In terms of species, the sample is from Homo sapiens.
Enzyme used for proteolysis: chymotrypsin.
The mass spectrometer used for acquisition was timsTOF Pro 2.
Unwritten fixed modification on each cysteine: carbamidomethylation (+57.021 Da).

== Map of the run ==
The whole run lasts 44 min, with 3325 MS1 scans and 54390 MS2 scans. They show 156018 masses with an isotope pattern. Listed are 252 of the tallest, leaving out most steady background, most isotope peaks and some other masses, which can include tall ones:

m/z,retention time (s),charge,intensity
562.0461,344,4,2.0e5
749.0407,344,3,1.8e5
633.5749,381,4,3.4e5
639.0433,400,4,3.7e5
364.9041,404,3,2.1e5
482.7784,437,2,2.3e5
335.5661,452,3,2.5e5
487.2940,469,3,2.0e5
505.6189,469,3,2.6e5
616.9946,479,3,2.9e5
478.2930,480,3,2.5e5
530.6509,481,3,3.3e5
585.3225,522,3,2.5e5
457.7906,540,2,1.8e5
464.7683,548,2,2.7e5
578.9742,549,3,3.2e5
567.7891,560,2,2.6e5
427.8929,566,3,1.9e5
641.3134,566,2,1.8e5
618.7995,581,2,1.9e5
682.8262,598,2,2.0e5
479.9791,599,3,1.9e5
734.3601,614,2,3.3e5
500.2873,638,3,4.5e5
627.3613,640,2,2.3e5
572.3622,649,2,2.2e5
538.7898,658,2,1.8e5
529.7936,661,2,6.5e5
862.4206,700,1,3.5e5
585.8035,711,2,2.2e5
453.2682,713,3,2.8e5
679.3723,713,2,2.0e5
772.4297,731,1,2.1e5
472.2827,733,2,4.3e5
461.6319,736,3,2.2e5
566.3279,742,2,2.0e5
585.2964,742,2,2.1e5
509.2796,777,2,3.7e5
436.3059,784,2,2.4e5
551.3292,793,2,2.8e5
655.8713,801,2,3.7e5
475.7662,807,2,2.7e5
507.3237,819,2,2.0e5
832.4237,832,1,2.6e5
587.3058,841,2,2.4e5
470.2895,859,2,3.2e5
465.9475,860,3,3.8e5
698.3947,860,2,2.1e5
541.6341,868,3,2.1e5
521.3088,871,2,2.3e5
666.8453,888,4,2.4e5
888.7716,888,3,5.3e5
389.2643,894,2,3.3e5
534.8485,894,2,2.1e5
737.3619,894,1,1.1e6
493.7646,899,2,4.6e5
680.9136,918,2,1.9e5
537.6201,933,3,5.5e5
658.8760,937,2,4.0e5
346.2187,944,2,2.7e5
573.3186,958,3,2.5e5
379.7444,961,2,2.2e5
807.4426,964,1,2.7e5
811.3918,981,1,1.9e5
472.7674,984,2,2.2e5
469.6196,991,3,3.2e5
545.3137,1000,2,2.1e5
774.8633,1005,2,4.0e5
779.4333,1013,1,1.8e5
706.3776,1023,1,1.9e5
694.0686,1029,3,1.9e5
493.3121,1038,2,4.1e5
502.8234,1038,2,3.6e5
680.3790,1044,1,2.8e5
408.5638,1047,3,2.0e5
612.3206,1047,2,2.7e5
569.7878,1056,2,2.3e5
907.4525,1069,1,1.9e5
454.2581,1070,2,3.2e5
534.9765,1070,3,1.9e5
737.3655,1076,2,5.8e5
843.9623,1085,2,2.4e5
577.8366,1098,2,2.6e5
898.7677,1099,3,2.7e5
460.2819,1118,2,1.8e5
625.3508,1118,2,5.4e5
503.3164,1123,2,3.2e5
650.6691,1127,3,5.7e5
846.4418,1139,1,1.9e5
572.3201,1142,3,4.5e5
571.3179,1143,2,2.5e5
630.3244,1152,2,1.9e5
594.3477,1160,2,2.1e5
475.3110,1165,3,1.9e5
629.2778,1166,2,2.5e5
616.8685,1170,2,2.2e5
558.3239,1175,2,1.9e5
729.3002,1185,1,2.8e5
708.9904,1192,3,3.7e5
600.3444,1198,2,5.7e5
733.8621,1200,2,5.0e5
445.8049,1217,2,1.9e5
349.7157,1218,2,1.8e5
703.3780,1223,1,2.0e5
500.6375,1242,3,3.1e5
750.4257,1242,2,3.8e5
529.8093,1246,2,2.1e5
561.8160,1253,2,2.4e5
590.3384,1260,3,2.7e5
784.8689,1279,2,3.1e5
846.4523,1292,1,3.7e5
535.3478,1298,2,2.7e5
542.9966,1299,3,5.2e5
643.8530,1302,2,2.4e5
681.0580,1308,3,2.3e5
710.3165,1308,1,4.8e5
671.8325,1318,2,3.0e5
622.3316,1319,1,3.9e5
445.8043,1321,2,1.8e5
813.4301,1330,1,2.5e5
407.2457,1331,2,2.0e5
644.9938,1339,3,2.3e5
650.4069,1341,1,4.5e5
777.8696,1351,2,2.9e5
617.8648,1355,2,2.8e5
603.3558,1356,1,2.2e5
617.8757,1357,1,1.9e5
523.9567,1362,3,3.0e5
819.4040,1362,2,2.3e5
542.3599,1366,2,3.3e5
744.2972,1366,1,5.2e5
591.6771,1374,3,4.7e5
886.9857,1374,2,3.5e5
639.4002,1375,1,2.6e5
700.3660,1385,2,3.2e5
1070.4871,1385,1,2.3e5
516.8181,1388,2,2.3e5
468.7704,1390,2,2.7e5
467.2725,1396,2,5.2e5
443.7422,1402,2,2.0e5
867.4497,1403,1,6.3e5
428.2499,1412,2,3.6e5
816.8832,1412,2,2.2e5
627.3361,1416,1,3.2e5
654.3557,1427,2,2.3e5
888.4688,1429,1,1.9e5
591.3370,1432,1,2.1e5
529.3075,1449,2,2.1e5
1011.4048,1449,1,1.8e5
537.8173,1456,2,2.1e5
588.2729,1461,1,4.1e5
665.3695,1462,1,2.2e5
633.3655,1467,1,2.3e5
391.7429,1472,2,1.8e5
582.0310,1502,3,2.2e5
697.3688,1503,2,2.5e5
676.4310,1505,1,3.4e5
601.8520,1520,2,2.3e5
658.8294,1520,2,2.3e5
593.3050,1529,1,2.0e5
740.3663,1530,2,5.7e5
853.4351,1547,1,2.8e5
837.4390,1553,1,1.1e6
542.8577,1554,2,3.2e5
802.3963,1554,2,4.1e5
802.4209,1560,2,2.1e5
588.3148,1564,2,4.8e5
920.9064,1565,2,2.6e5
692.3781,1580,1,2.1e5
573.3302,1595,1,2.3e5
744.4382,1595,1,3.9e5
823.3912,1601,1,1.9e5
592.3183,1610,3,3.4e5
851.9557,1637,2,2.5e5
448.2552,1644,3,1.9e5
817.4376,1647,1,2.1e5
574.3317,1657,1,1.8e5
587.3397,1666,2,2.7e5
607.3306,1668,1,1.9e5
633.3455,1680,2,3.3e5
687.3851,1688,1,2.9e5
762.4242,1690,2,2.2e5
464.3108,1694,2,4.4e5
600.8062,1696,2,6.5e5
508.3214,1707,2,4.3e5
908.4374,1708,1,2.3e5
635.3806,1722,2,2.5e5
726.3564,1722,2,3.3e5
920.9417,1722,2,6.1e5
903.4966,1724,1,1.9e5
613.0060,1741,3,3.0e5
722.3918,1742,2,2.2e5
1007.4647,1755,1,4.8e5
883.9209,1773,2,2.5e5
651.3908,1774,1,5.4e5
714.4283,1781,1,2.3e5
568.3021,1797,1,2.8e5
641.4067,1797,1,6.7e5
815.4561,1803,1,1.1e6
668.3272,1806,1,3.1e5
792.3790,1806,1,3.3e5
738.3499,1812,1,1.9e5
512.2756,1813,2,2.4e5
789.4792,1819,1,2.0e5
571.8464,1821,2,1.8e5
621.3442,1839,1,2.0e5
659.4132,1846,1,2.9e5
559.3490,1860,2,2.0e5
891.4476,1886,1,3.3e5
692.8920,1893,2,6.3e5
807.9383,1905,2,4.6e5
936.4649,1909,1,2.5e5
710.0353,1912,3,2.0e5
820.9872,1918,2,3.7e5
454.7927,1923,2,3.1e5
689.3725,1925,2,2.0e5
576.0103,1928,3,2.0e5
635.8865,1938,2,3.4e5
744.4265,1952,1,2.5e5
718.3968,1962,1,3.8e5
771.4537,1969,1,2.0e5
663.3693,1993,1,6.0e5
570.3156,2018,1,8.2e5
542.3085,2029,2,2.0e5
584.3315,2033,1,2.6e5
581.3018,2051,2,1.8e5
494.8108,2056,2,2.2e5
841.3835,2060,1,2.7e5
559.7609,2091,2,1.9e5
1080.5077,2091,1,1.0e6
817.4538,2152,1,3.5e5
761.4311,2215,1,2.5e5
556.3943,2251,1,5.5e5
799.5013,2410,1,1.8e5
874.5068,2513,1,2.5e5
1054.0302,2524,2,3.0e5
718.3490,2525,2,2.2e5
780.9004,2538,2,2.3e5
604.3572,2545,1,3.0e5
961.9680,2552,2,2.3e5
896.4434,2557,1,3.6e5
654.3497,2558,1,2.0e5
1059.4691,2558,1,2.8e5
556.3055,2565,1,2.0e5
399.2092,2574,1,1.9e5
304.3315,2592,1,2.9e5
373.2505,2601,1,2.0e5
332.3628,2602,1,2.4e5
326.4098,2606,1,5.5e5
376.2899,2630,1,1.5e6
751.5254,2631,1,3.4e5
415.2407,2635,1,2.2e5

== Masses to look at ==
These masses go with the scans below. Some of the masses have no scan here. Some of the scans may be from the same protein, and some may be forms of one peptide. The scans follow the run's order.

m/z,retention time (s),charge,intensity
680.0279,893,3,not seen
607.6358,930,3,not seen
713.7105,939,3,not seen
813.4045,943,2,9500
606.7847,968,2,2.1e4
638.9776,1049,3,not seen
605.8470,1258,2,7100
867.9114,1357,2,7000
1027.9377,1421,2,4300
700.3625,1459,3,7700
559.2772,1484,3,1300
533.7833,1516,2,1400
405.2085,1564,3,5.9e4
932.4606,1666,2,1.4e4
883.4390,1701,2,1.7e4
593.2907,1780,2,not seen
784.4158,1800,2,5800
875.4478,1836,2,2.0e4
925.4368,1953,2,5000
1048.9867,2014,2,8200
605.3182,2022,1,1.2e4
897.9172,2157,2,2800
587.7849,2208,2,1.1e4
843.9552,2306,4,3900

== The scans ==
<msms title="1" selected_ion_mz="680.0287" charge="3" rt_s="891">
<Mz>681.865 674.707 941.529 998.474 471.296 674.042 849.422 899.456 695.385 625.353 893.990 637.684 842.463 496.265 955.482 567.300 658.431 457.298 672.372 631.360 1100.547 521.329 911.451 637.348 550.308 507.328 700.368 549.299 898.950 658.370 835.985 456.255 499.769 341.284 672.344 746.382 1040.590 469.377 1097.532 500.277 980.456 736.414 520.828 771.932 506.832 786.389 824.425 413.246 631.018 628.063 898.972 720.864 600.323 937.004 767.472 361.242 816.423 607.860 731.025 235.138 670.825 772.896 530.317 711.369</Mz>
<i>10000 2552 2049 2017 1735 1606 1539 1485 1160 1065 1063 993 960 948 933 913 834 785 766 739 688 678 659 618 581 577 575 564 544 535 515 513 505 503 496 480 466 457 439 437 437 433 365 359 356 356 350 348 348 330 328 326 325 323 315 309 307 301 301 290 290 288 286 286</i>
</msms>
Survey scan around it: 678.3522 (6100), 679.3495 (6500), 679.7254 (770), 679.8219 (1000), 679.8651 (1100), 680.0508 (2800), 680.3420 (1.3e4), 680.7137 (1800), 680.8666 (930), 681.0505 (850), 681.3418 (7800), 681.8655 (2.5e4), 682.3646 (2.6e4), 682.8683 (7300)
Best candidate: KLVKEDEVVSSEKAKDSF
Match confidence: high, 99%
Source protein: Reticulon-4 (RTN4, Q9NQC3)
Assigned peaks:
mz,ion
941.529,b8
998.474,y9
674.042,prec-H2O+++
849.422,y15++
695.385,y6
842.463,b7
955.482,y17++
567.300,y5
911.451,y8
549.299,y10++
898.950,y16++
835.985,b15++
672.344,b12++
1040.590,b9
1097.532,y10
980.456,y9-H2O
736.414,b13++
771.932,b14++
824.425,y7
720.864,y13++
937.004,b17++
607.860,b11++

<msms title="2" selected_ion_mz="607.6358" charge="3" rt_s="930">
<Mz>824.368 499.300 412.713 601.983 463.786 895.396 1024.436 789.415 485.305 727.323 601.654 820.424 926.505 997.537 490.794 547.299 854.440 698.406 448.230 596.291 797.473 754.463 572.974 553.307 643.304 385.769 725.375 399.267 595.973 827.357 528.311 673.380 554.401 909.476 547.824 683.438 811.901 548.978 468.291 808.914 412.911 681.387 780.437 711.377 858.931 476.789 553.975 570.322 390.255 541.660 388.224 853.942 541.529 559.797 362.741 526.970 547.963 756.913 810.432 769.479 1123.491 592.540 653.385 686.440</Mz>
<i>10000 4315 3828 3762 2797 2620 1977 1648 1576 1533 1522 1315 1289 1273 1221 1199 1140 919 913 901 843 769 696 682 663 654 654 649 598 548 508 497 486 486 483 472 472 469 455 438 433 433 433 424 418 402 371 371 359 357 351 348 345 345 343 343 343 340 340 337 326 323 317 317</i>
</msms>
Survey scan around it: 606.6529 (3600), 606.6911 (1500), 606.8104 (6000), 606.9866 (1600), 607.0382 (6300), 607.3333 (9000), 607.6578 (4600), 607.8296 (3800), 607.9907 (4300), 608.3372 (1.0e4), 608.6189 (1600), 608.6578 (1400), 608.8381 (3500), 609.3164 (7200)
Best candidate: NEKRVAVEAPMREEY
Match confidence: high, 99%
Source protein: Reticulon-4 (RTN4, Q9NQC3)
Assigned peaks:
mz,ion
824.368,y6
601.983,prec-NH3+++
895.396,y7
1024.436,y8
789.415,y13++
727.323,y5
601.654,prec-H2O+++
820.424,b14++
926.505,b8
997.537,b9
698.406,b6
596.291,y4
797.473,b7
725.375,y12++
528.311,b4
909.476,b8-NH3
547.824,b10++
811.901,b14-NH3++
681.387,b6-NH3
780.437,b7-NH3
853.942,y14++
769.479,a7
1123.491,y9

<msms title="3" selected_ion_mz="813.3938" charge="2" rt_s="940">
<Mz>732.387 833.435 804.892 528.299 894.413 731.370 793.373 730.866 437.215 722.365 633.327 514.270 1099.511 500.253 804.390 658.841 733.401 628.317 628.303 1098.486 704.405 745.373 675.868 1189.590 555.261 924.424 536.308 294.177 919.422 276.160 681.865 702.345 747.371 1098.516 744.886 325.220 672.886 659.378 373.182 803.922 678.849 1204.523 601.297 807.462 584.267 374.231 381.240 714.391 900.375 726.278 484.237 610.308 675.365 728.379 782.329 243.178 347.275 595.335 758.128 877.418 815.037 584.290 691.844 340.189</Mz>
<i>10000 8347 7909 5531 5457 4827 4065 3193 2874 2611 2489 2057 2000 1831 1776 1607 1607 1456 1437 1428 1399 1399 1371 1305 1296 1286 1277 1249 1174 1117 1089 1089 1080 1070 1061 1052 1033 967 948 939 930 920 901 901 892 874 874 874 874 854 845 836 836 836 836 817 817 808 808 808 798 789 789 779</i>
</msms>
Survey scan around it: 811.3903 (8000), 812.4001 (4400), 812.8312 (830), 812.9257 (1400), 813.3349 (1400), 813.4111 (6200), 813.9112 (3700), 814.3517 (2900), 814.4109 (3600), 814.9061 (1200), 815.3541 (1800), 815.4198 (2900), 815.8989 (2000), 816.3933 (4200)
Best candidate: HGQNPVVTPCNKQF
Match confidence: high, 99%
Source protein: Cleavage and polyadenylation specificity factor subunit 6 (CPSF6, Q16630)
Assigned peaks:
mz,ion
732.387,b7
833.435,b8
804.892,prec-NH3++
894.413,y7
731.370,b13++ iso1
793.373,y6
730.866,b13++
722.365,b13-NH3++
633.327,b6
804.390,prec-H2O++
733.401,b7 iso1
628.303,PCNKQ internal
1189.590,y10
536.308,y4
744.886,y13++
1204.523,b11
714.391,b7-H2O
595.335,y10++
877.418,y7-NH3

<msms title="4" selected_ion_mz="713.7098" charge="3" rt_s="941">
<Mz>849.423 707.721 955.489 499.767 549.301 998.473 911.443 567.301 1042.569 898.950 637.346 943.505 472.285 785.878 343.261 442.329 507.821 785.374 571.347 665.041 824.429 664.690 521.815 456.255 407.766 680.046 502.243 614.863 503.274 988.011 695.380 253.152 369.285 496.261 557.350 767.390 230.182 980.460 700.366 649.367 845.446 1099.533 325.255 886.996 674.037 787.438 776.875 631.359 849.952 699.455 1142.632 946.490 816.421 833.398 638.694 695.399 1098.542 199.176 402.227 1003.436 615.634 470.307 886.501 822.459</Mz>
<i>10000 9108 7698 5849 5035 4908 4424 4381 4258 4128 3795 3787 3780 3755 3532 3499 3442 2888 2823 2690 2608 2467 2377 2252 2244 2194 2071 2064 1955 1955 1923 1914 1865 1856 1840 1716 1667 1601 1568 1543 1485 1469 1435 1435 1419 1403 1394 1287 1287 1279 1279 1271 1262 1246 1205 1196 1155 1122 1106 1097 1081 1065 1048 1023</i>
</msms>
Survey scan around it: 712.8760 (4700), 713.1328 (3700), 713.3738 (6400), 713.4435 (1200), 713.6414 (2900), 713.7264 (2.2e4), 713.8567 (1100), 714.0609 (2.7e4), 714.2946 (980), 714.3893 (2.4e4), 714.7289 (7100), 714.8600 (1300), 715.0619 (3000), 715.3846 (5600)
Compared with scan 1, the neutral mass is about 101.04 Da heavier. Shared peaks include scan 1's y6, y7, y8, y9, y10++, y15++, y16++ and y17++. Moved by the same mass, divided by the ion's charge: scan 1's b7 to 943.505 (b8 here), b8 to 1042.569 (b9 here), b14++ to 822.459 (b15++ here), b15++ to 886.501 (b16++ here).
Best candidate: TKLVKEDEVVSSEKAKDSF
Match confidence: high, 99%
Source protein: Reticulon-4 (RTN4, Q9NQC3)
Assigned peaks:
mz,ion
849.423,y15++
707.721,prec-H2O+++
955.489,y17++
499.767,y9++
549.301,y10++
998.473,y9
911.443,y8
567.301,y5
1042.569,b9
898.950,y16++
943.505,b8
785.878,y14++ iso1
785.374,y14++
571.347,b10++
824.429,y7
521.815,b9++
614.863,b11++
695.380,y6
496.261,y4
980.460,y9-H2O
649.367,b12-H2O++
886.996,b16++ iso1
776.875,y14-NH3++
699.455,b6
946.490,y17-H2O++
470.307,LVKE internal
886.501,b16++
822.459,b15++

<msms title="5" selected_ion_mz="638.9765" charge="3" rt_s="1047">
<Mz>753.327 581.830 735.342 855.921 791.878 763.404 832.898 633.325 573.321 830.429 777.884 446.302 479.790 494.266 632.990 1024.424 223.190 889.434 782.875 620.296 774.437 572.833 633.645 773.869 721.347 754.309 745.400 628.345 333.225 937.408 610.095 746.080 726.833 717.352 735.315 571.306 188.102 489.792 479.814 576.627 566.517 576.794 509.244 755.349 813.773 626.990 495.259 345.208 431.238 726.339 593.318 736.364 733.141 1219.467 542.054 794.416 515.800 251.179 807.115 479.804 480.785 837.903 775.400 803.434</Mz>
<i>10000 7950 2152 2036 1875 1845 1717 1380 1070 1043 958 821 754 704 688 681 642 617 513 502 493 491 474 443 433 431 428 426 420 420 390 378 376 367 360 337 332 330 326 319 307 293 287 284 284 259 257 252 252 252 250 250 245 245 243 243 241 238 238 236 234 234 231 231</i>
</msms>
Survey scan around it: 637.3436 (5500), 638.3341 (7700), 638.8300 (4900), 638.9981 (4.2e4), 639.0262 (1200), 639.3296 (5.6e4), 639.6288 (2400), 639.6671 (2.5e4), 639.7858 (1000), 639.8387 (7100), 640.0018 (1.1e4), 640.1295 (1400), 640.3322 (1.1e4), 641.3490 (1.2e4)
Best candidate: HLNESGDPSSKSTEIKW
Match confidence: high, 99%
Source protein: Protein SET (SET, Q01105)
Assigned peaks:
mz,ion
753.327,b7
581.830,y10++
735.342,b14++
855.921,b16++
791.878,b15++
763.404,y6
832.898,y15++
633.325,prec-NH3+++
573.321,y10-NH3++
632.990,prec-H2O+++
1024.424,b10
889.434,y16++
782.875,b15-H2O++
620.296,b12++
745.400,y6-H2O
937.408,b9
726.833,b14-NH3++
735.315,b7-H2O
576.794,b11++
726.339,b14-H2O++

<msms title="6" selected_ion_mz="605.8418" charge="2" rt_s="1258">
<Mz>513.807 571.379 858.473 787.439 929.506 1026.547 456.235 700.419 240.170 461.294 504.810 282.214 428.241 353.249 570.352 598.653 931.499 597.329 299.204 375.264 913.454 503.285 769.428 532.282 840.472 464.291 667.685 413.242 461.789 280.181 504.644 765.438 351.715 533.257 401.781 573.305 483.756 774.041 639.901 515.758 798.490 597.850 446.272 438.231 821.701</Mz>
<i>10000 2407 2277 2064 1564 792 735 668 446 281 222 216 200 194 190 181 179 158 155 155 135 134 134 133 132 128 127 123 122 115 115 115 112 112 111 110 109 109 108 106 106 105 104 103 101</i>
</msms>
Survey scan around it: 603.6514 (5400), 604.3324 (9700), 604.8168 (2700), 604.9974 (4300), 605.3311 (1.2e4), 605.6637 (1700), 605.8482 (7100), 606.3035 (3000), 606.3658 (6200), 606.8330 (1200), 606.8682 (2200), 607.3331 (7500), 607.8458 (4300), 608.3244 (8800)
Best candidate: ALPAASEPVIRS
Match confidence: fairly high, 90%
Source protein: Reticulon-4 (RTN4, Q9NQC3)
Assigned peaks:
mz,ion
858.473,y8
787.439,y7
929.506,y9
1026.547,y10
700.419,y6
597.329,prec-NH3++
769.428,y7-H2O
840.472,y8-H2O

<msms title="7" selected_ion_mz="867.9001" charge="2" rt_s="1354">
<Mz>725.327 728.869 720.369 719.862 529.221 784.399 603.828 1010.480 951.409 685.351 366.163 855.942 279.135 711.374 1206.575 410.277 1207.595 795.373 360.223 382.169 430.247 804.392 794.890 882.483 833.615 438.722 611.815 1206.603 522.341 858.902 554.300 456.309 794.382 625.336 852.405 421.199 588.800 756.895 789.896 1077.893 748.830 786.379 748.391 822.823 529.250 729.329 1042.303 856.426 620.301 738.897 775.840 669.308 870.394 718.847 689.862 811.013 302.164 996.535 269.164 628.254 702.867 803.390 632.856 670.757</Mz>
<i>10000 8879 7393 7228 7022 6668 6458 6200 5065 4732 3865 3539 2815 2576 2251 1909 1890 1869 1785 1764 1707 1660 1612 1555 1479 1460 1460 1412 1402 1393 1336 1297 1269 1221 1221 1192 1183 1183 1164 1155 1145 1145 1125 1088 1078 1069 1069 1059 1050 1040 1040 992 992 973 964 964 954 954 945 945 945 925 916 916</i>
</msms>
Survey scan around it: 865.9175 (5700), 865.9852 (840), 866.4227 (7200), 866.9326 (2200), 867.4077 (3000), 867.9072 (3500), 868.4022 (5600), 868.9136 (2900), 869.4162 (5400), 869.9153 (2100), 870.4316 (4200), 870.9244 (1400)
Best candidate: RGPVSGTEPEPVYSME
Match confidence: high, 99%
Source protein: Src substrate cortactin (CTTN, Q14247)
Assigned peaks:
mz,ion
725.327,y6
728.869,b14++
720.369,b14-NH3++
719.862,b14-H2O++
784.399,b8
603.828,b12++
1010.480,b10
951.409,y8
685.351,b13++
1207.595,b12 iso1
794.890,b15++ iso1
1206.603,b12
858.902,prec-H2O++
554.300,b6
794.382,b15++
628.254,y5

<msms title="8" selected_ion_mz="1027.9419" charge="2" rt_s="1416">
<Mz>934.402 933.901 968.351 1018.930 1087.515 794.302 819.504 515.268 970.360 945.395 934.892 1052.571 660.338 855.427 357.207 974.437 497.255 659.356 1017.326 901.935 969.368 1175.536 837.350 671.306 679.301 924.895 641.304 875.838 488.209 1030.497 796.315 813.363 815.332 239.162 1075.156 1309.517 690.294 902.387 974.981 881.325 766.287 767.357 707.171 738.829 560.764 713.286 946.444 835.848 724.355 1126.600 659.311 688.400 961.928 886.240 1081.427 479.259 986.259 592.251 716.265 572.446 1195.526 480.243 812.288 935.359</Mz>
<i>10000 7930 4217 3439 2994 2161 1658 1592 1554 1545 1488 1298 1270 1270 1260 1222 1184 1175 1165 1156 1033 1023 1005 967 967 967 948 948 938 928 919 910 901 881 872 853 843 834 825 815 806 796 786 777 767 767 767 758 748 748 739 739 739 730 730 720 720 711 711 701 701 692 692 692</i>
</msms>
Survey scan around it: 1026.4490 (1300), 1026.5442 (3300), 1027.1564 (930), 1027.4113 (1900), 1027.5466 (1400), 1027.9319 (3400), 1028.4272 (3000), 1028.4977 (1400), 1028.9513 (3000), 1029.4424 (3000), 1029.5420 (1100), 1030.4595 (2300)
Best candidate: TSPASAGSSDLISSDSHSDSF
Match confidence: fairly high, 90%
Source protein: Ral GTPase-activating protein subunit alpha-1 (RALGAPA1, Q6GYQ0)
Assigned peaks:
mz,ion
934.402,y19++ iso1
933.901,y19++
968.351,y9
1018.930,prec-H2O++
1087.515,b12
794.302,y7
945.395,b20++
934.892,y19++ iso2
974.437,b11
969.368,y9 iso1
924.895,y19-H2O++
641.304,b8-H2O
1309.517,y12
881.325,y8
946.444,a11
659.311,b8
1081.427,y10
592.251,y5

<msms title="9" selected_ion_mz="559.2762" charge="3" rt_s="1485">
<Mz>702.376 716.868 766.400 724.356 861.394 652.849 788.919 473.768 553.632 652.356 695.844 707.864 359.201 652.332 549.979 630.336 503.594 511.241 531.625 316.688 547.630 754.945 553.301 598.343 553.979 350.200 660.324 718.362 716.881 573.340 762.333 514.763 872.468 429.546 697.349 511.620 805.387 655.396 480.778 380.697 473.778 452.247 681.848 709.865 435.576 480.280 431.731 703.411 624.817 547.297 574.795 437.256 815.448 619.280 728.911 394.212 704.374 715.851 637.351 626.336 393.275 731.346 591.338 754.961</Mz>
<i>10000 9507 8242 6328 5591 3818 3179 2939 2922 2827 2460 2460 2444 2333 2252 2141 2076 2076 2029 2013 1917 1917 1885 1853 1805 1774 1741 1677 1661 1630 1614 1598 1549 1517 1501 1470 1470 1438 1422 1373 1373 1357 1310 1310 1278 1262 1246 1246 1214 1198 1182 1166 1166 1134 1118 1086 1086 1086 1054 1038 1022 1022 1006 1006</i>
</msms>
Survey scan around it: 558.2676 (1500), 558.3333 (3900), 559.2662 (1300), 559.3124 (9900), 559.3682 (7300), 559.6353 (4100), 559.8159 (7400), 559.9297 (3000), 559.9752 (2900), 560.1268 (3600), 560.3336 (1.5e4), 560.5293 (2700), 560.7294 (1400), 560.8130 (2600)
Best candidate: GSVERMGSGIERMGPL
Match confidence: high, 99%
Source protein: Heterogeneous nuclear ribonucleoprotein M (HNRNPM, P52272)
Assigned peaks:
mz,ion
702.376,y6
716.868,y13++
766.400,y14++
724.356,b14++
861.394,b9
553.632,prec-NH3+++
695.844,b13++
707.864,y13-H2O++
652.332,y12++
630.336,b12++
553.301,prec-H2O+++
660.324,b6
573.340,y5
872.468,y8
815.448,y7
715.851,b14-NH3++

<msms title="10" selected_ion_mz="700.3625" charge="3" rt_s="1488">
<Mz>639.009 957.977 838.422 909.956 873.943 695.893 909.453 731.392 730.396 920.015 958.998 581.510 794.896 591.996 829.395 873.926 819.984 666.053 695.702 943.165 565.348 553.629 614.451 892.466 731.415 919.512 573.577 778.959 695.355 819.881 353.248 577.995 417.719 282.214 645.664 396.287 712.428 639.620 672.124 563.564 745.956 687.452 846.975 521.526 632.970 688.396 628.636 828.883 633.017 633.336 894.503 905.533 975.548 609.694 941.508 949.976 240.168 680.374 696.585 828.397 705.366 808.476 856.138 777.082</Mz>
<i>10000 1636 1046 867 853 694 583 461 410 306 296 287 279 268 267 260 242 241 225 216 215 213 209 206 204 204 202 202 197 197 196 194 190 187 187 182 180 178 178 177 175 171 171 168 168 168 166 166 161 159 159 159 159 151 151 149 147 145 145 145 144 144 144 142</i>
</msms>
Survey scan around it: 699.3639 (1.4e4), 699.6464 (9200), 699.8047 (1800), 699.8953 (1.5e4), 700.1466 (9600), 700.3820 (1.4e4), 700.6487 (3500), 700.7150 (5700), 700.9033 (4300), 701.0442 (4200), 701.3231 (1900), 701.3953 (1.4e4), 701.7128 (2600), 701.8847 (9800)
Best candidate: ALPAASEPVIRSSAENMDLK
Match confidence: fairly high, 90%
Source protein: Reticulon-4 (RTN4, Q9NQC3)
Assigned peaks:
mz,ion
957.977,y18++
838.422,y15++
909.956,y17++ iso1
873.943,y16++
909.453,y17++
731.392,b15-H2O++
730.396,y13++
794.896,y14++
829.395,y15-H2O++

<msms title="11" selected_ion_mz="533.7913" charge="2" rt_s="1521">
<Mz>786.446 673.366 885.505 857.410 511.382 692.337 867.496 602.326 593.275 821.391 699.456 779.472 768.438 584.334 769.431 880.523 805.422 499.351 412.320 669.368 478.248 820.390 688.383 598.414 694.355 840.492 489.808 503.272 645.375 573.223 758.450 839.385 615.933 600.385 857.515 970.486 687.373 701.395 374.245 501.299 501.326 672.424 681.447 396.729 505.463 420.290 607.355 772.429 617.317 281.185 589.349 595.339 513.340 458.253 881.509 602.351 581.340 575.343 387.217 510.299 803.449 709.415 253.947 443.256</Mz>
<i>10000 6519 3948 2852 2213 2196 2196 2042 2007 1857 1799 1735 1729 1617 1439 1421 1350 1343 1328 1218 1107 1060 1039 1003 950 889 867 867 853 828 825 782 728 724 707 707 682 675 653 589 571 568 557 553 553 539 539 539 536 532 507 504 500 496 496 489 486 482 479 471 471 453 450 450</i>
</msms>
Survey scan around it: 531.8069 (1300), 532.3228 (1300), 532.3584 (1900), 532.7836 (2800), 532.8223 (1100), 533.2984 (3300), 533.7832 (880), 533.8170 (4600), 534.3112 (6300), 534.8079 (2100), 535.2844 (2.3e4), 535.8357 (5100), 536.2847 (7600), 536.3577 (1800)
Best candidate: DATSKVALVY
Match confidence: high, 99%
Source protein: ATP synthase F(1) complex subunit beta, mitochondrial (ATP5F1B, P06576)
Assigned peaks:
mz,ion
786.446,b8
673.366,b7
885.505,b9
867.496,b9-H2O
602.326,b6
779.472,y7
768.438,b8-H2O
769.431,b8-NH3
880.523,y8
758.450,a8
857.515,a9
443.256,b9++

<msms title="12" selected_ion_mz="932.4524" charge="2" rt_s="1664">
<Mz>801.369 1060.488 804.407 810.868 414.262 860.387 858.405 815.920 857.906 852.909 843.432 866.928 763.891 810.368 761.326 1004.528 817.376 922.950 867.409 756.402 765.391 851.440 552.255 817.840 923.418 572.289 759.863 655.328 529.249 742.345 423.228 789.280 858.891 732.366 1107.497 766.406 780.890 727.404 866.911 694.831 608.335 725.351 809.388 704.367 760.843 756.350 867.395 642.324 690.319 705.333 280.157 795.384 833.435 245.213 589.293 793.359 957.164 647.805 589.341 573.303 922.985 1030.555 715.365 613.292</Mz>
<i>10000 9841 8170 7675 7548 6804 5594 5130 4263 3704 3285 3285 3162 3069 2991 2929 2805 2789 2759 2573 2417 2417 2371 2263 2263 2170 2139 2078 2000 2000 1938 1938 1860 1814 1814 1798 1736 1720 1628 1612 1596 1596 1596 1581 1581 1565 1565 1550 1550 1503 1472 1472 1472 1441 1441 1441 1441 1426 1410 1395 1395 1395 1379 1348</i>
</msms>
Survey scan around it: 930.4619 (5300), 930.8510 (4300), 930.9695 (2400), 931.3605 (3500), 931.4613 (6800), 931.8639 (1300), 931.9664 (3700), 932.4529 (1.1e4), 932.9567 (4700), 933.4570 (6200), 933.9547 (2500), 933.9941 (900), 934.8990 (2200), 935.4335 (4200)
Best candidate: MVDKDGDVTVTNDGATIL
Match confidence: high, 99%
Source protein: T-complex protein 1 subunit epsilon (CCT5, P48643)
Assigned peaks:
mz,ion
801.369,b16-H2O++
1060.488,b10
804.407,y8
860.387,b8
858.405,b17-NH3++
857.906,b17-H2O++
866.928,y17++
810.368,b16++
761.326,b7
1004.528,y10
817.376,y16++
867.409,b17++ iso1
923.418,prec-H2O++
572.289,b11-H2O++
759.863,b15++
866.911,b17++
589.341,y6

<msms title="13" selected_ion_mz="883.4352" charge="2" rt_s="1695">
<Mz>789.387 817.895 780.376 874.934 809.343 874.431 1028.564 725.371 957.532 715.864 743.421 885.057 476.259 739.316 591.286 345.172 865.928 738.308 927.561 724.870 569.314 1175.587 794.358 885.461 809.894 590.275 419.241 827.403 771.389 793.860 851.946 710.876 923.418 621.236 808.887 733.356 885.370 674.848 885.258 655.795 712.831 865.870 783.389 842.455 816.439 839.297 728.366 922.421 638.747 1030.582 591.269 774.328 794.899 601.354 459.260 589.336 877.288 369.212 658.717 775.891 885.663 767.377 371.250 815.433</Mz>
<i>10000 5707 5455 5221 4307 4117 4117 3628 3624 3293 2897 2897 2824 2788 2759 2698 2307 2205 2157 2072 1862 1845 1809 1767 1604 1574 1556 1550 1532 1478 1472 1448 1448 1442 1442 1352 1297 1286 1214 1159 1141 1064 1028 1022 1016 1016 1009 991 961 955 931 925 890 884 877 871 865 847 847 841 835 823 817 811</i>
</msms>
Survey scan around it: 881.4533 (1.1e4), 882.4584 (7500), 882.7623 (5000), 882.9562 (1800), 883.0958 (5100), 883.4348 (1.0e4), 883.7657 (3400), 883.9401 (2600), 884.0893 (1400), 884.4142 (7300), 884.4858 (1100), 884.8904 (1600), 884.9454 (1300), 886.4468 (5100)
Best candidate: LGESTVRTIAM[Oxidation]DGTEGL
Match confidence: high, 99%
Source protein: ATP synthase F(1) complex subunit beta, mitochondrial (ATP5F1B, P06576)
Assigned peaks:
mz,ion
789.387,b15++
817.895,b16++
780.376,b15-H2O++
874.934,prec-NH3++
809.343,y8
874.431,prec-H2O++
1028.564,b10
725.371,b7-H2O
957.532,b9
715.864,b14-H2O++
743.421,b7
738.308,y7
724.870,b14++
569.314,b6-H2O
1175.587,b11
590.275,y11++
827.403,b8-NH3
808.887,b16-H2O++
922.421,y9
591.269,y6

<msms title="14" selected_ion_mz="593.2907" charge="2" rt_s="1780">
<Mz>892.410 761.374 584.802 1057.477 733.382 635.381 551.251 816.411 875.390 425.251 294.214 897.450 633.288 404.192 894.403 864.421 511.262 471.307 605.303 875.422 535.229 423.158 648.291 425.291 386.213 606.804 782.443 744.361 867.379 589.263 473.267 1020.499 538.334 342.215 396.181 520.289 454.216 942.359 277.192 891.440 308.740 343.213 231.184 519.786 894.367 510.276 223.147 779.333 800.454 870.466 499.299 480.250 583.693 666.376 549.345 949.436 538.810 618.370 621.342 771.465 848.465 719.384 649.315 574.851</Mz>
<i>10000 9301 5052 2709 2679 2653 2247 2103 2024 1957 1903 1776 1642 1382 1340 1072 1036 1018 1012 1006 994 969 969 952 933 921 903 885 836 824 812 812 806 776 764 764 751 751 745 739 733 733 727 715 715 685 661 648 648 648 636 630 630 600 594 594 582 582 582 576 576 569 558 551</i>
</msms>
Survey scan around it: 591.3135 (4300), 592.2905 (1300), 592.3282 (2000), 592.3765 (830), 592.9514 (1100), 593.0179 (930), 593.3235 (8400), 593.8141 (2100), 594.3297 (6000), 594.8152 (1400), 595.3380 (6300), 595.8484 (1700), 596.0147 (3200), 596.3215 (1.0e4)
Best candidate: KCDFPIMKF
Match confidence: high, 99%
Source protein: Lactoylglutathione lyase (GLO1, Q04760)
Assigned peaks:
mz,ion
892.410,b7
761.374,b6
584.802,prec-NH3++
1057.477,y8
733.382,a6
635.381,y5
551.251,b4
875.390,b7-NH3
897.450,y7
864.421,a7
648.291,b5
782.443,y6
744.361,b6-NH3
1020.499,b8

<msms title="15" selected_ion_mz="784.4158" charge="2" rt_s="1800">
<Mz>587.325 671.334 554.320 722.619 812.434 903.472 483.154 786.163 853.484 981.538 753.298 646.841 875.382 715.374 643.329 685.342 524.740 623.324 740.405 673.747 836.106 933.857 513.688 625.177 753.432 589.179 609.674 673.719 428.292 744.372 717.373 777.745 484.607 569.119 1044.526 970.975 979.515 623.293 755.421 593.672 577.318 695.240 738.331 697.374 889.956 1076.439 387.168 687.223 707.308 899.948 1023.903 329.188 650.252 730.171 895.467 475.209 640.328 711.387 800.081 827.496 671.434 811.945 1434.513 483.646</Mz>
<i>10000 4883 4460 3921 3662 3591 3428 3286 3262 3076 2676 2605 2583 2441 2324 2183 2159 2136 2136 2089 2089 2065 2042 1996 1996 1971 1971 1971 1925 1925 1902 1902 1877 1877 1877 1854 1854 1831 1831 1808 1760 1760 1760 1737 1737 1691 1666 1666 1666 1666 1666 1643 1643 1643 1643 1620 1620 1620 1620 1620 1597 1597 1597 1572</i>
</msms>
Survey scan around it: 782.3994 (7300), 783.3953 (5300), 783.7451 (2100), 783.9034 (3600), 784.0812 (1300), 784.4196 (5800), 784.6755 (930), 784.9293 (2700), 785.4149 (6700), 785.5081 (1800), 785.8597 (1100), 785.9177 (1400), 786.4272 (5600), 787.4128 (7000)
Best candidate: AVPSAGASVIQPSSSPL
Match confidence: low, 60%
Source protein: Reticulon-4 (RTN4, Q9NQC3), if the peptide is right
Assigned peaks:
mz,ion
587.325,y6
554.320,b7
853.484,b10
981.538,b11
715.374,y7
623.324,b8-H2O
740.405,b9
697.374,y7-H2O

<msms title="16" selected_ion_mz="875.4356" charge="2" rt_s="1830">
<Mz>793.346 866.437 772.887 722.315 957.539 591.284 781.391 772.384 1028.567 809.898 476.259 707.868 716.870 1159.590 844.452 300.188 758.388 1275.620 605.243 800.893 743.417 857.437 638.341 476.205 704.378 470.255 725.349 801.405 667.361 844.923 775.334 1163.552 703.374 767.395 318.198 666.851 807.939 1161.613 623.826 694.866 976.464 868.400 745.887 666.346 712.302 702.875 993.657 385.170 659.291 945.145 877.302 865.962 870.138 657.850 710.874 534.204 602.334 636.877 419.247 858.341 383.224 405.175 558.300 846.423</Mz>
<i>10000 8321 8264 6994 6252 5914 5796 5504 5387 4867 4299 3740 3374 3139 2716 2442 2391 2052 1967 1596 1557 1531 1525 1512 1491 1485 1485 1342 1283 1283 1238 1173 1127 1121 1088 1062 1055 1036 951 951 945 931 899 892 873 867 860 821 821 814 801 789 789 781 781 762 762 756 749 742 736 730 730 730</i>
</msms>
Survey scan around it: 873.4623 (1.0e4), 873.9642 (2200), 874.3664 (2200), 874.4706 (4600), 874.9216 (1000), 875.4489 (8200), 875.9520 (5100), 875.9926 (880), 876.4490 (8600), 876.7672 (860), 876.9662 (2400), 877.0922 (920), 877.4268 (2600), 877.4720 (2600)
Relative to scan 13, the neutral mass is about 16.00 Da lighter. The peaks in common include scan 13's b7, b9 and b10. Shifted by that mass, divided by the ion's charge: scan 13's b11 to 1159.590, b14++ to 716.870, b15++ to 781.391, b16++ to 809.898, y7 to 722.315.
Best candidate: LGESTVRTIAMDGTEGL
Match confidence: high, 99%
Source protein: ATP synthase F(1) complex subunit beta, mitochondrial (ATP5F1B, P06576)
Assigned peaks:
mz,ion
793.346,y8
866.437,prec-H2O++
772.887,b15-NH3++
722.315,y7
957.539,b9
591.284,y6
781.391,b15++
772.384,b15-H2O++
1028.567,b10
809.898,b16++
707.868,b14-H2O++
716.870,b14++
1159.590,b11
844.452,b8
800.893,b16-H2O++
743.417,b7
470.255,b9-H2O++
801.405,b16-NH3++
667.361,b13++ iso2
775.334,y8-H2O
1163.552,y11
666.851,b13++ iso1
666.346,b13++
657.850,b13-NH3++

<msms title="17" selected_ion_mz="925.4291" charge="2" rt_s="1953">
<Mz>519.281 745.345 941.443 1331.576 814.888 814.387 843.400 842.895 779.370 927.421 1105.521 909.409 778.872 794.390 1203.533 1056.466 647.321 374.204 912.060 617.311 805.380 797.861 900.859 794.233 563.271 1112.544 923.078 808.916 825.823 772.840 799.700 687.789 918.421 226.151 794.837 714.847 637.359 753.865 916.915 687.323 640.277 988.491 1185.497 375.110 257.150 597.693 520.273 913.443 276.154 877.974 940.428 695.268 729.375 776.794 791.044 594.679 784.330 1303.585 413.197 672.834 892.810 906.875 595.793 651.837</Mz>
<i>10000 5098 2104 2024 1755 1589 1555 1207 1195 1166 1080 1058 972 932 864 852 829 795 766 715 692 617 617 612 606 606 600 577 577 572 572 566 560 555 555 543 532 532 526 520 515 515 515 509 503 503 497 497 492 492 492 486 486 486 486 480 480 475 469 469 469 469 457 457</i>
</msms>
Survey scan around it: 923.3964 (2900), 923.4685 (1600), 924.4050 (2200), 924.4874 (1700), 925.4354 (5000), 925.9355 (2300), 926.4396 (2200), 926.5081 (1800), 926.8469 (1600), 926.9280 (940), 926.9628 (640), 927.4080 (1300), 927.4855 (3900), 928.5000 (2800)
Best candidate: ECRGLEPVDFQPQAGF
Match confidence: high, 99%
Source protein: CXXC motif containing zinc binding protein (CZIB, Q9NWV4)
Assigned peaks:
mz,ion
745.345,b6
941.443,b8
1331.576,b11
814.888,b14++ iso1
814.387,b14++
843.400,b15++ iso1
842.895,b15++
779.370,b13++ iso1
1105.521,y10
909.409,y8
778.872,b13++
794.390,y7
1203.533,b10
1056.466,b9
647.321,y6
805.380,b14-H2O++
714.847,b12++
916.915,prec-NH3++
1185.497,b10-H2O

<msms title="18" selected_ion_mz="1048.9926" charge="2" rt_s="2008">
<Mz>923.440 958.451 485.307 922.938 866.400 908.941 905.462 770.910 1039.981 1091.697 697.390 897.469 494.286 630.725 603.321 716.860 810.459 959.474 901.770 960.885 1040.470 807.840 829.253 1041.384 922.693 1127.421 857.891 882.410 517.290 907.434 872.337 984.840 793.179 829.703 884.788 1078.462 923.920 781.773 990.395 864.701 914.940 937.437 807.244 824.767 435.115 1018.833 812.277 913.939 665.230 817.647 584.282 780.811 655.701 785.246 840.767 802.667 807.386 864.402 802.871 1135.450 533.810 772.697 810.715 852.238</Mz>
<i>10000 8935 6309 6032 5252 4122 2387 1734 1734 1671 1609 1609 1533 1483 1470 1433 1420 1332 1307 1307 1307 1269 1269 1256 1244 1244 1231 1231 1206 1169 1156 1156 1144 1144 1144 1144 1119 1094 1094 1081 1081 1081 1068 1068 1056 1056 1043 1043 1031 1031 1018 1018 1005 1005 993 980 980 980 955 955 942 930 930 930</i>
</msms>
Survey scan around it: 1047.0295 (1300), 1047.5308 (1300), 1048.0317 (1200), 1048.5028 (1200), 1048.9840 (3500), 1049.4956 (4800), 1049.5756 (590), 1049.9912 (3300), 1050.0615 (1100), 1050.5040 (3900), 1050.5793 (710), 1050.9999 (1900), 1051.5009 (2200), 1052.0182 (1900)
Best candidate: GRTGLPDLSSMTEEEQIAY
Match confidence: low, 60%
Source protein: 26S proteasome non-ATPase regulatory subunit 4 (PSMD4, P55036), if the peptide is right
Assigned peaks:
mz,ion
923.440,b17++ iso1
958.451,b18++
922.938,b17++
866.400,b16++
1039.981,prec-H2O++
697.390,b7
897.469,b9
810.459,b8
1040.470,prec-NH3++
857.891,b16-NH3++
913.939,b17-H2O++

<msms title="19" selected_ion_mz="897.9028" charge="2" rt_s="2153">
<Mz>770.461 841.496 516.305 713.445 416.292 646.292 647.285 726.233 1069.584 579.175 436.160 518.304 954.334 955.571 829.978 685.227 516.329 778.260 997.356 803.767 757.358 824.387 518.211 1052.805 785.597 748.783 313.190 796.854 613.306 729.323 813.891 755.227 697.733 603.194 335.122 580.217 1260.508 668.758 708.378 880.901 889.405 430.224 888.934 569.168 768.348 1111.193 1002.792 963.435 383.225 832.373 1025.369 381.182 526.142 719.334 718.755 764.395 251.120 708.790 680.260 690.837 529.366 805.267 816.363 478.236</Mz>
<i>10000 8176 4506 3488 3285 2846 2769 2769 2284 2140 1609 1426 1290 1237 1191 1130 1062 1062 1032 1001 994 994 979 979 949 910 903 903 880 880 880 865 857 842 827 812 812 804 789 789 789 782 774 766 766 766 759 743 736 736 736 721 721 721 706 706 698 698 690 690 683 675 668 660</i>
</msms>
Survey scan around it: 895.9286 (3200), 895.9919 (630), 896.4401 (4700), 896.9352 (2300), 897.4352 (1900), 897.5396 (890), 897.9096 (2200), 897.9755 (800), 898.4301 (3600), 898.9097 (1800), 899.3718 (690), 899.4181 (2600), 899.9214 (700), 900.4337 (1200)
Best candidate: GCDMDFDIAGPSIRGAL
Match confidence: fairly high, 90%
Source protein: Non-selective voltage-gated ion channel VDAC1 (VDAC1, P21796)
Assigned peaks:
mz,ion
770.461,y8
841.496,y9
713.445,y7
726.233,b6
1069.584,y11
579.175,b5
954.334,b8
796.854,b15++
889.405,prec-NH3++
888.934,prec-H2O++
768.348,b14++
832.373,b16++
1025.369,b9
529.366,y5

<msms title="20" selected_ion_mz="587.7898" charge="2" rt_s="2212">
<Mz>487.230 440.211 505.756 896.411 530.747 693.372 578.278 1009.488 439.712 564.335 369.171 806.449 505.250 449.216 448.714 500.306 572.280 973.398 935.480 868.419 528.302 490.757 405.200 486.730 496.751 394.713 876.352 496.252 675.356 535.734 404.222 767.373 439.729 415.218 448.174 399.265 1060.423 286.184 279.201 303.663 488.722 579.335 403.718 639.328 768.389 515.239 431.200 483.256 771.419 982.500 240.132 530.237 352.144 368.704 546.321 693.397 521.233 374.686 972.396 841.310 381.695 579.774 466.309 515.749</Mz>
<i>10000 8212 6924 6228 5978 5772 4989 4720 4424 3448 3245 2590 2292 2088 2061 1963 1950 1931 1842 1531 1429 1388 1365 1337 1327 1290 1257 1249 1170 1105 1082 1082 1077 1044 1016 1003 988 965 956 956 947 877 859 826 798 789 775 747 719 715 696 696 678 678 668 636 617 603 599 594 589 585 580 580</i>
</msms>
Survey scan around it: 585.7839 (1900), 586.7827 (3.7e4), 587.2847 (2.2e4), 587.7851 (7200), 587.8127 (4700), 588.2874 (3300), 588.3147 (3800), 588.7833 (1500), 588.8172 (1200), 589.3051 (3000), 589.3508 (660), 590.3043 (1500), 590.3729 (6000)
Best candidate: [Gln->pyro-Glu]-QQELERELF
Match confidence: high, 99%
Source protein: ATP synthase peripheral stalk subunit F6, mitochondrial (ATP5PF, P18859)
Assigned peaks:
mz,ion
440.211,b7-NH3++
896.411,b7
693.372,y5
1009.488,b8
439.712,b7-H2O++
564.335,y4
806.449,y6
505.250,b8++
449.216,b7++ iso1
448.714,b7++
935.480,y7
868.419,a7
496.751,b8-NH3++
394.713,y6-H2O++
496.252,b8-H2O++
675.356,y5-H2O
767.373,b6
403.718,y6++
768.389,b6 iso1
546.321,y4-H2O

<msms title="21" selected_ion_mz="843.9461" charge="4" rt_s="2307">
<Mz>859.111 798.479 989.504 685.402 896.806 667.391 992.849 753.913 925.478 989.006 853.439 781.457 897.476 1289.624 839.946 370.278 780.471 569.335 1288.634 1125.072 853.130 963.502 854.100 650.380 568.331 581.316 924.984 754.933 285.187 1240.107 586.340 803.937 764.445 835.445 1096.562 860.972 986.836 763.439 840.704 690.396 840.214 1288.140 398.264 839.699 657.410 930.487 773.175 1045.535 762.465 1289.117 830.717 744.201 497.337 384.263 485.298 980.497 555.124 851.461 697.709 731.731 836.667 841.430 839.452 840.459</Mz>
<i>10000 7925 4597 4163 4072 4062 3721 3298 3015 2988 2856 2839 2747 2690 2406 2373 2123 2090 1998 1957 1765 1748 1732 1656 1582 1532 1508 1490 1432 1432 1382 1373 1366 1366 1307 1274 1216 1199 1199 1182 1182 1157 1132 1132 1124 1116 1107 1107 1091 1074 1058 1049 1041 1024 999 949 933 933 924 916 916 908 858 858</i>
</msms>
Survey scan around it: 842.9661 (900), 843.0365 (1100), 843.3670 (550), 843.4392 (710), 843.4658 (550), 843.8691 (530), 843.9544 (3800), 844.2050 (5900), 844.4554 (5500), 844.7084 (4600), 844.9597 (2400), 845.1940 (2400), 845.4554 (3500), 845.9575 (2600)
Best candidate: LGNLSTVLPTEGTLQENVSEASKEVSEKAKTL
Match confidence: fairly high, 90%
Source protein: Reticulon-4 (RTN4, Q9NQC3)
Assigned peaks:
mz,ion
859.111,y24+++
798.479,b8
989.504,y18++ iso1
685.402,b7
896.806,y25+++
667.391,b7-H2O
753.913,y14++
925.478,y17++ iso1
989.006,y18++
781.457,b8-NH3
1289.624,y24++ iso3
839.946,prec-NH3++++ iso1
780.471,b8-H2O
1288.634,y24++ iso1
963.502,y27+++
568.331,b6-H2O
924.984,y17++
586.340,b6
1288.140,y24++
839.699,prec-NH3++++
1045.535,y19++
1289.117,y24++ iso2
980.497,y18-NH3++
851.461,y16-H2O++
839.452,prec-H2O++++

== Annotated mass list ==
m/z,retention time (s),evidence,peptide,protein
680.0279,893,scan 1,KLVKEDEVVSSEKAKDSF,RTN4
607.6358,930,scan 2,NEKRVAVEAPMREEY,RTN4
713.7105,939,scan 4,TKLVKEDEVVSSEKAKDSF,RTN4
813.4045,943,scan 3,HGQNPVVTPCNKQF,CPSF6
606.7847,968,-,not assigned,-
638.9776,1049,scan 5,HLNESGDPSSKSTEIKW,SET
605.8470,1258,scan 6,ALPAASEPVIRS,RTN4
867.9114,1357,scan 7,RGPVSGTEPEPVYSME,CTTN
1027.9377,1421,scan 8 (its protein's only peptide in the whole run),TSPASAGSSDLISSDSHSDSF,RALGAPA1 (rests on one peptide)
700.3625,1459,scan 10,ALPAASEPVIRSSAENMDLK,RTN4
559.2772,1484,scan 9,GSVERMGSGIERMGPL,HNRNPM
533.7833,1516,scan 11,DATSKVALVY,ATP5F1B
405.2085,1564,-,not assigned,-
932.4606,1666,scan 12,MVDKDGDVTVTNDGATIL,CCT5
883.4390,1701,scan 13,LGESTVRTIAM[Oxidation]DGTEGL,ATP5F1B
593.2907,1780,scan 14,KCDFPIMKF,GLO1
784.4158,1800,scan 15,AVPSAGASVIQPSSSPL (uncertain),"RTN4, if the peptide is right"
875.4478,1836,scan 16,LGESTVRTIAMDGTEGL,ATP5F1B
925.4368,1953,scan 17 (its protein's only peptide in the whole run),ECRGLEPVDFQPQAGF,CZIB (rests on one peptide)
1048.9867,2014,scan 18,GRTGLPDLSSMTEEEQIAY (uncertain),"PSMD4, if the peptide is right"
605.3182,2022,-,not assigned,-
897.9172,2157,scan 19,GCDMDFDIAGPSIRGAL,VDAC1
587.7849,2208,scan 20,[Gln->pyro-Glu]-QQELERELF,ATP5PF
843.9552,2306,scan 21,LGNLSTVLPTEGTLQENVSEASKEVSEKAKTL,RTN4

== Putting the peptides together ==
- Scans 1, 2, 4, 6, 10 and 21: 6 peptides of Reticulon-4 (RTN4, Q9NQC3). These scans cover residues 191-210, 252-283 and 351-384 of its 1192 residues. Scan 15 may belong here too.
- Scans 11, 13 and 16: 2 peptides of ATP synthase F(1) complex subunit beta, mitochondrial (ATP5F1B, P06576). These scans cover residues 103-119 and 260-269 of its 529 residues.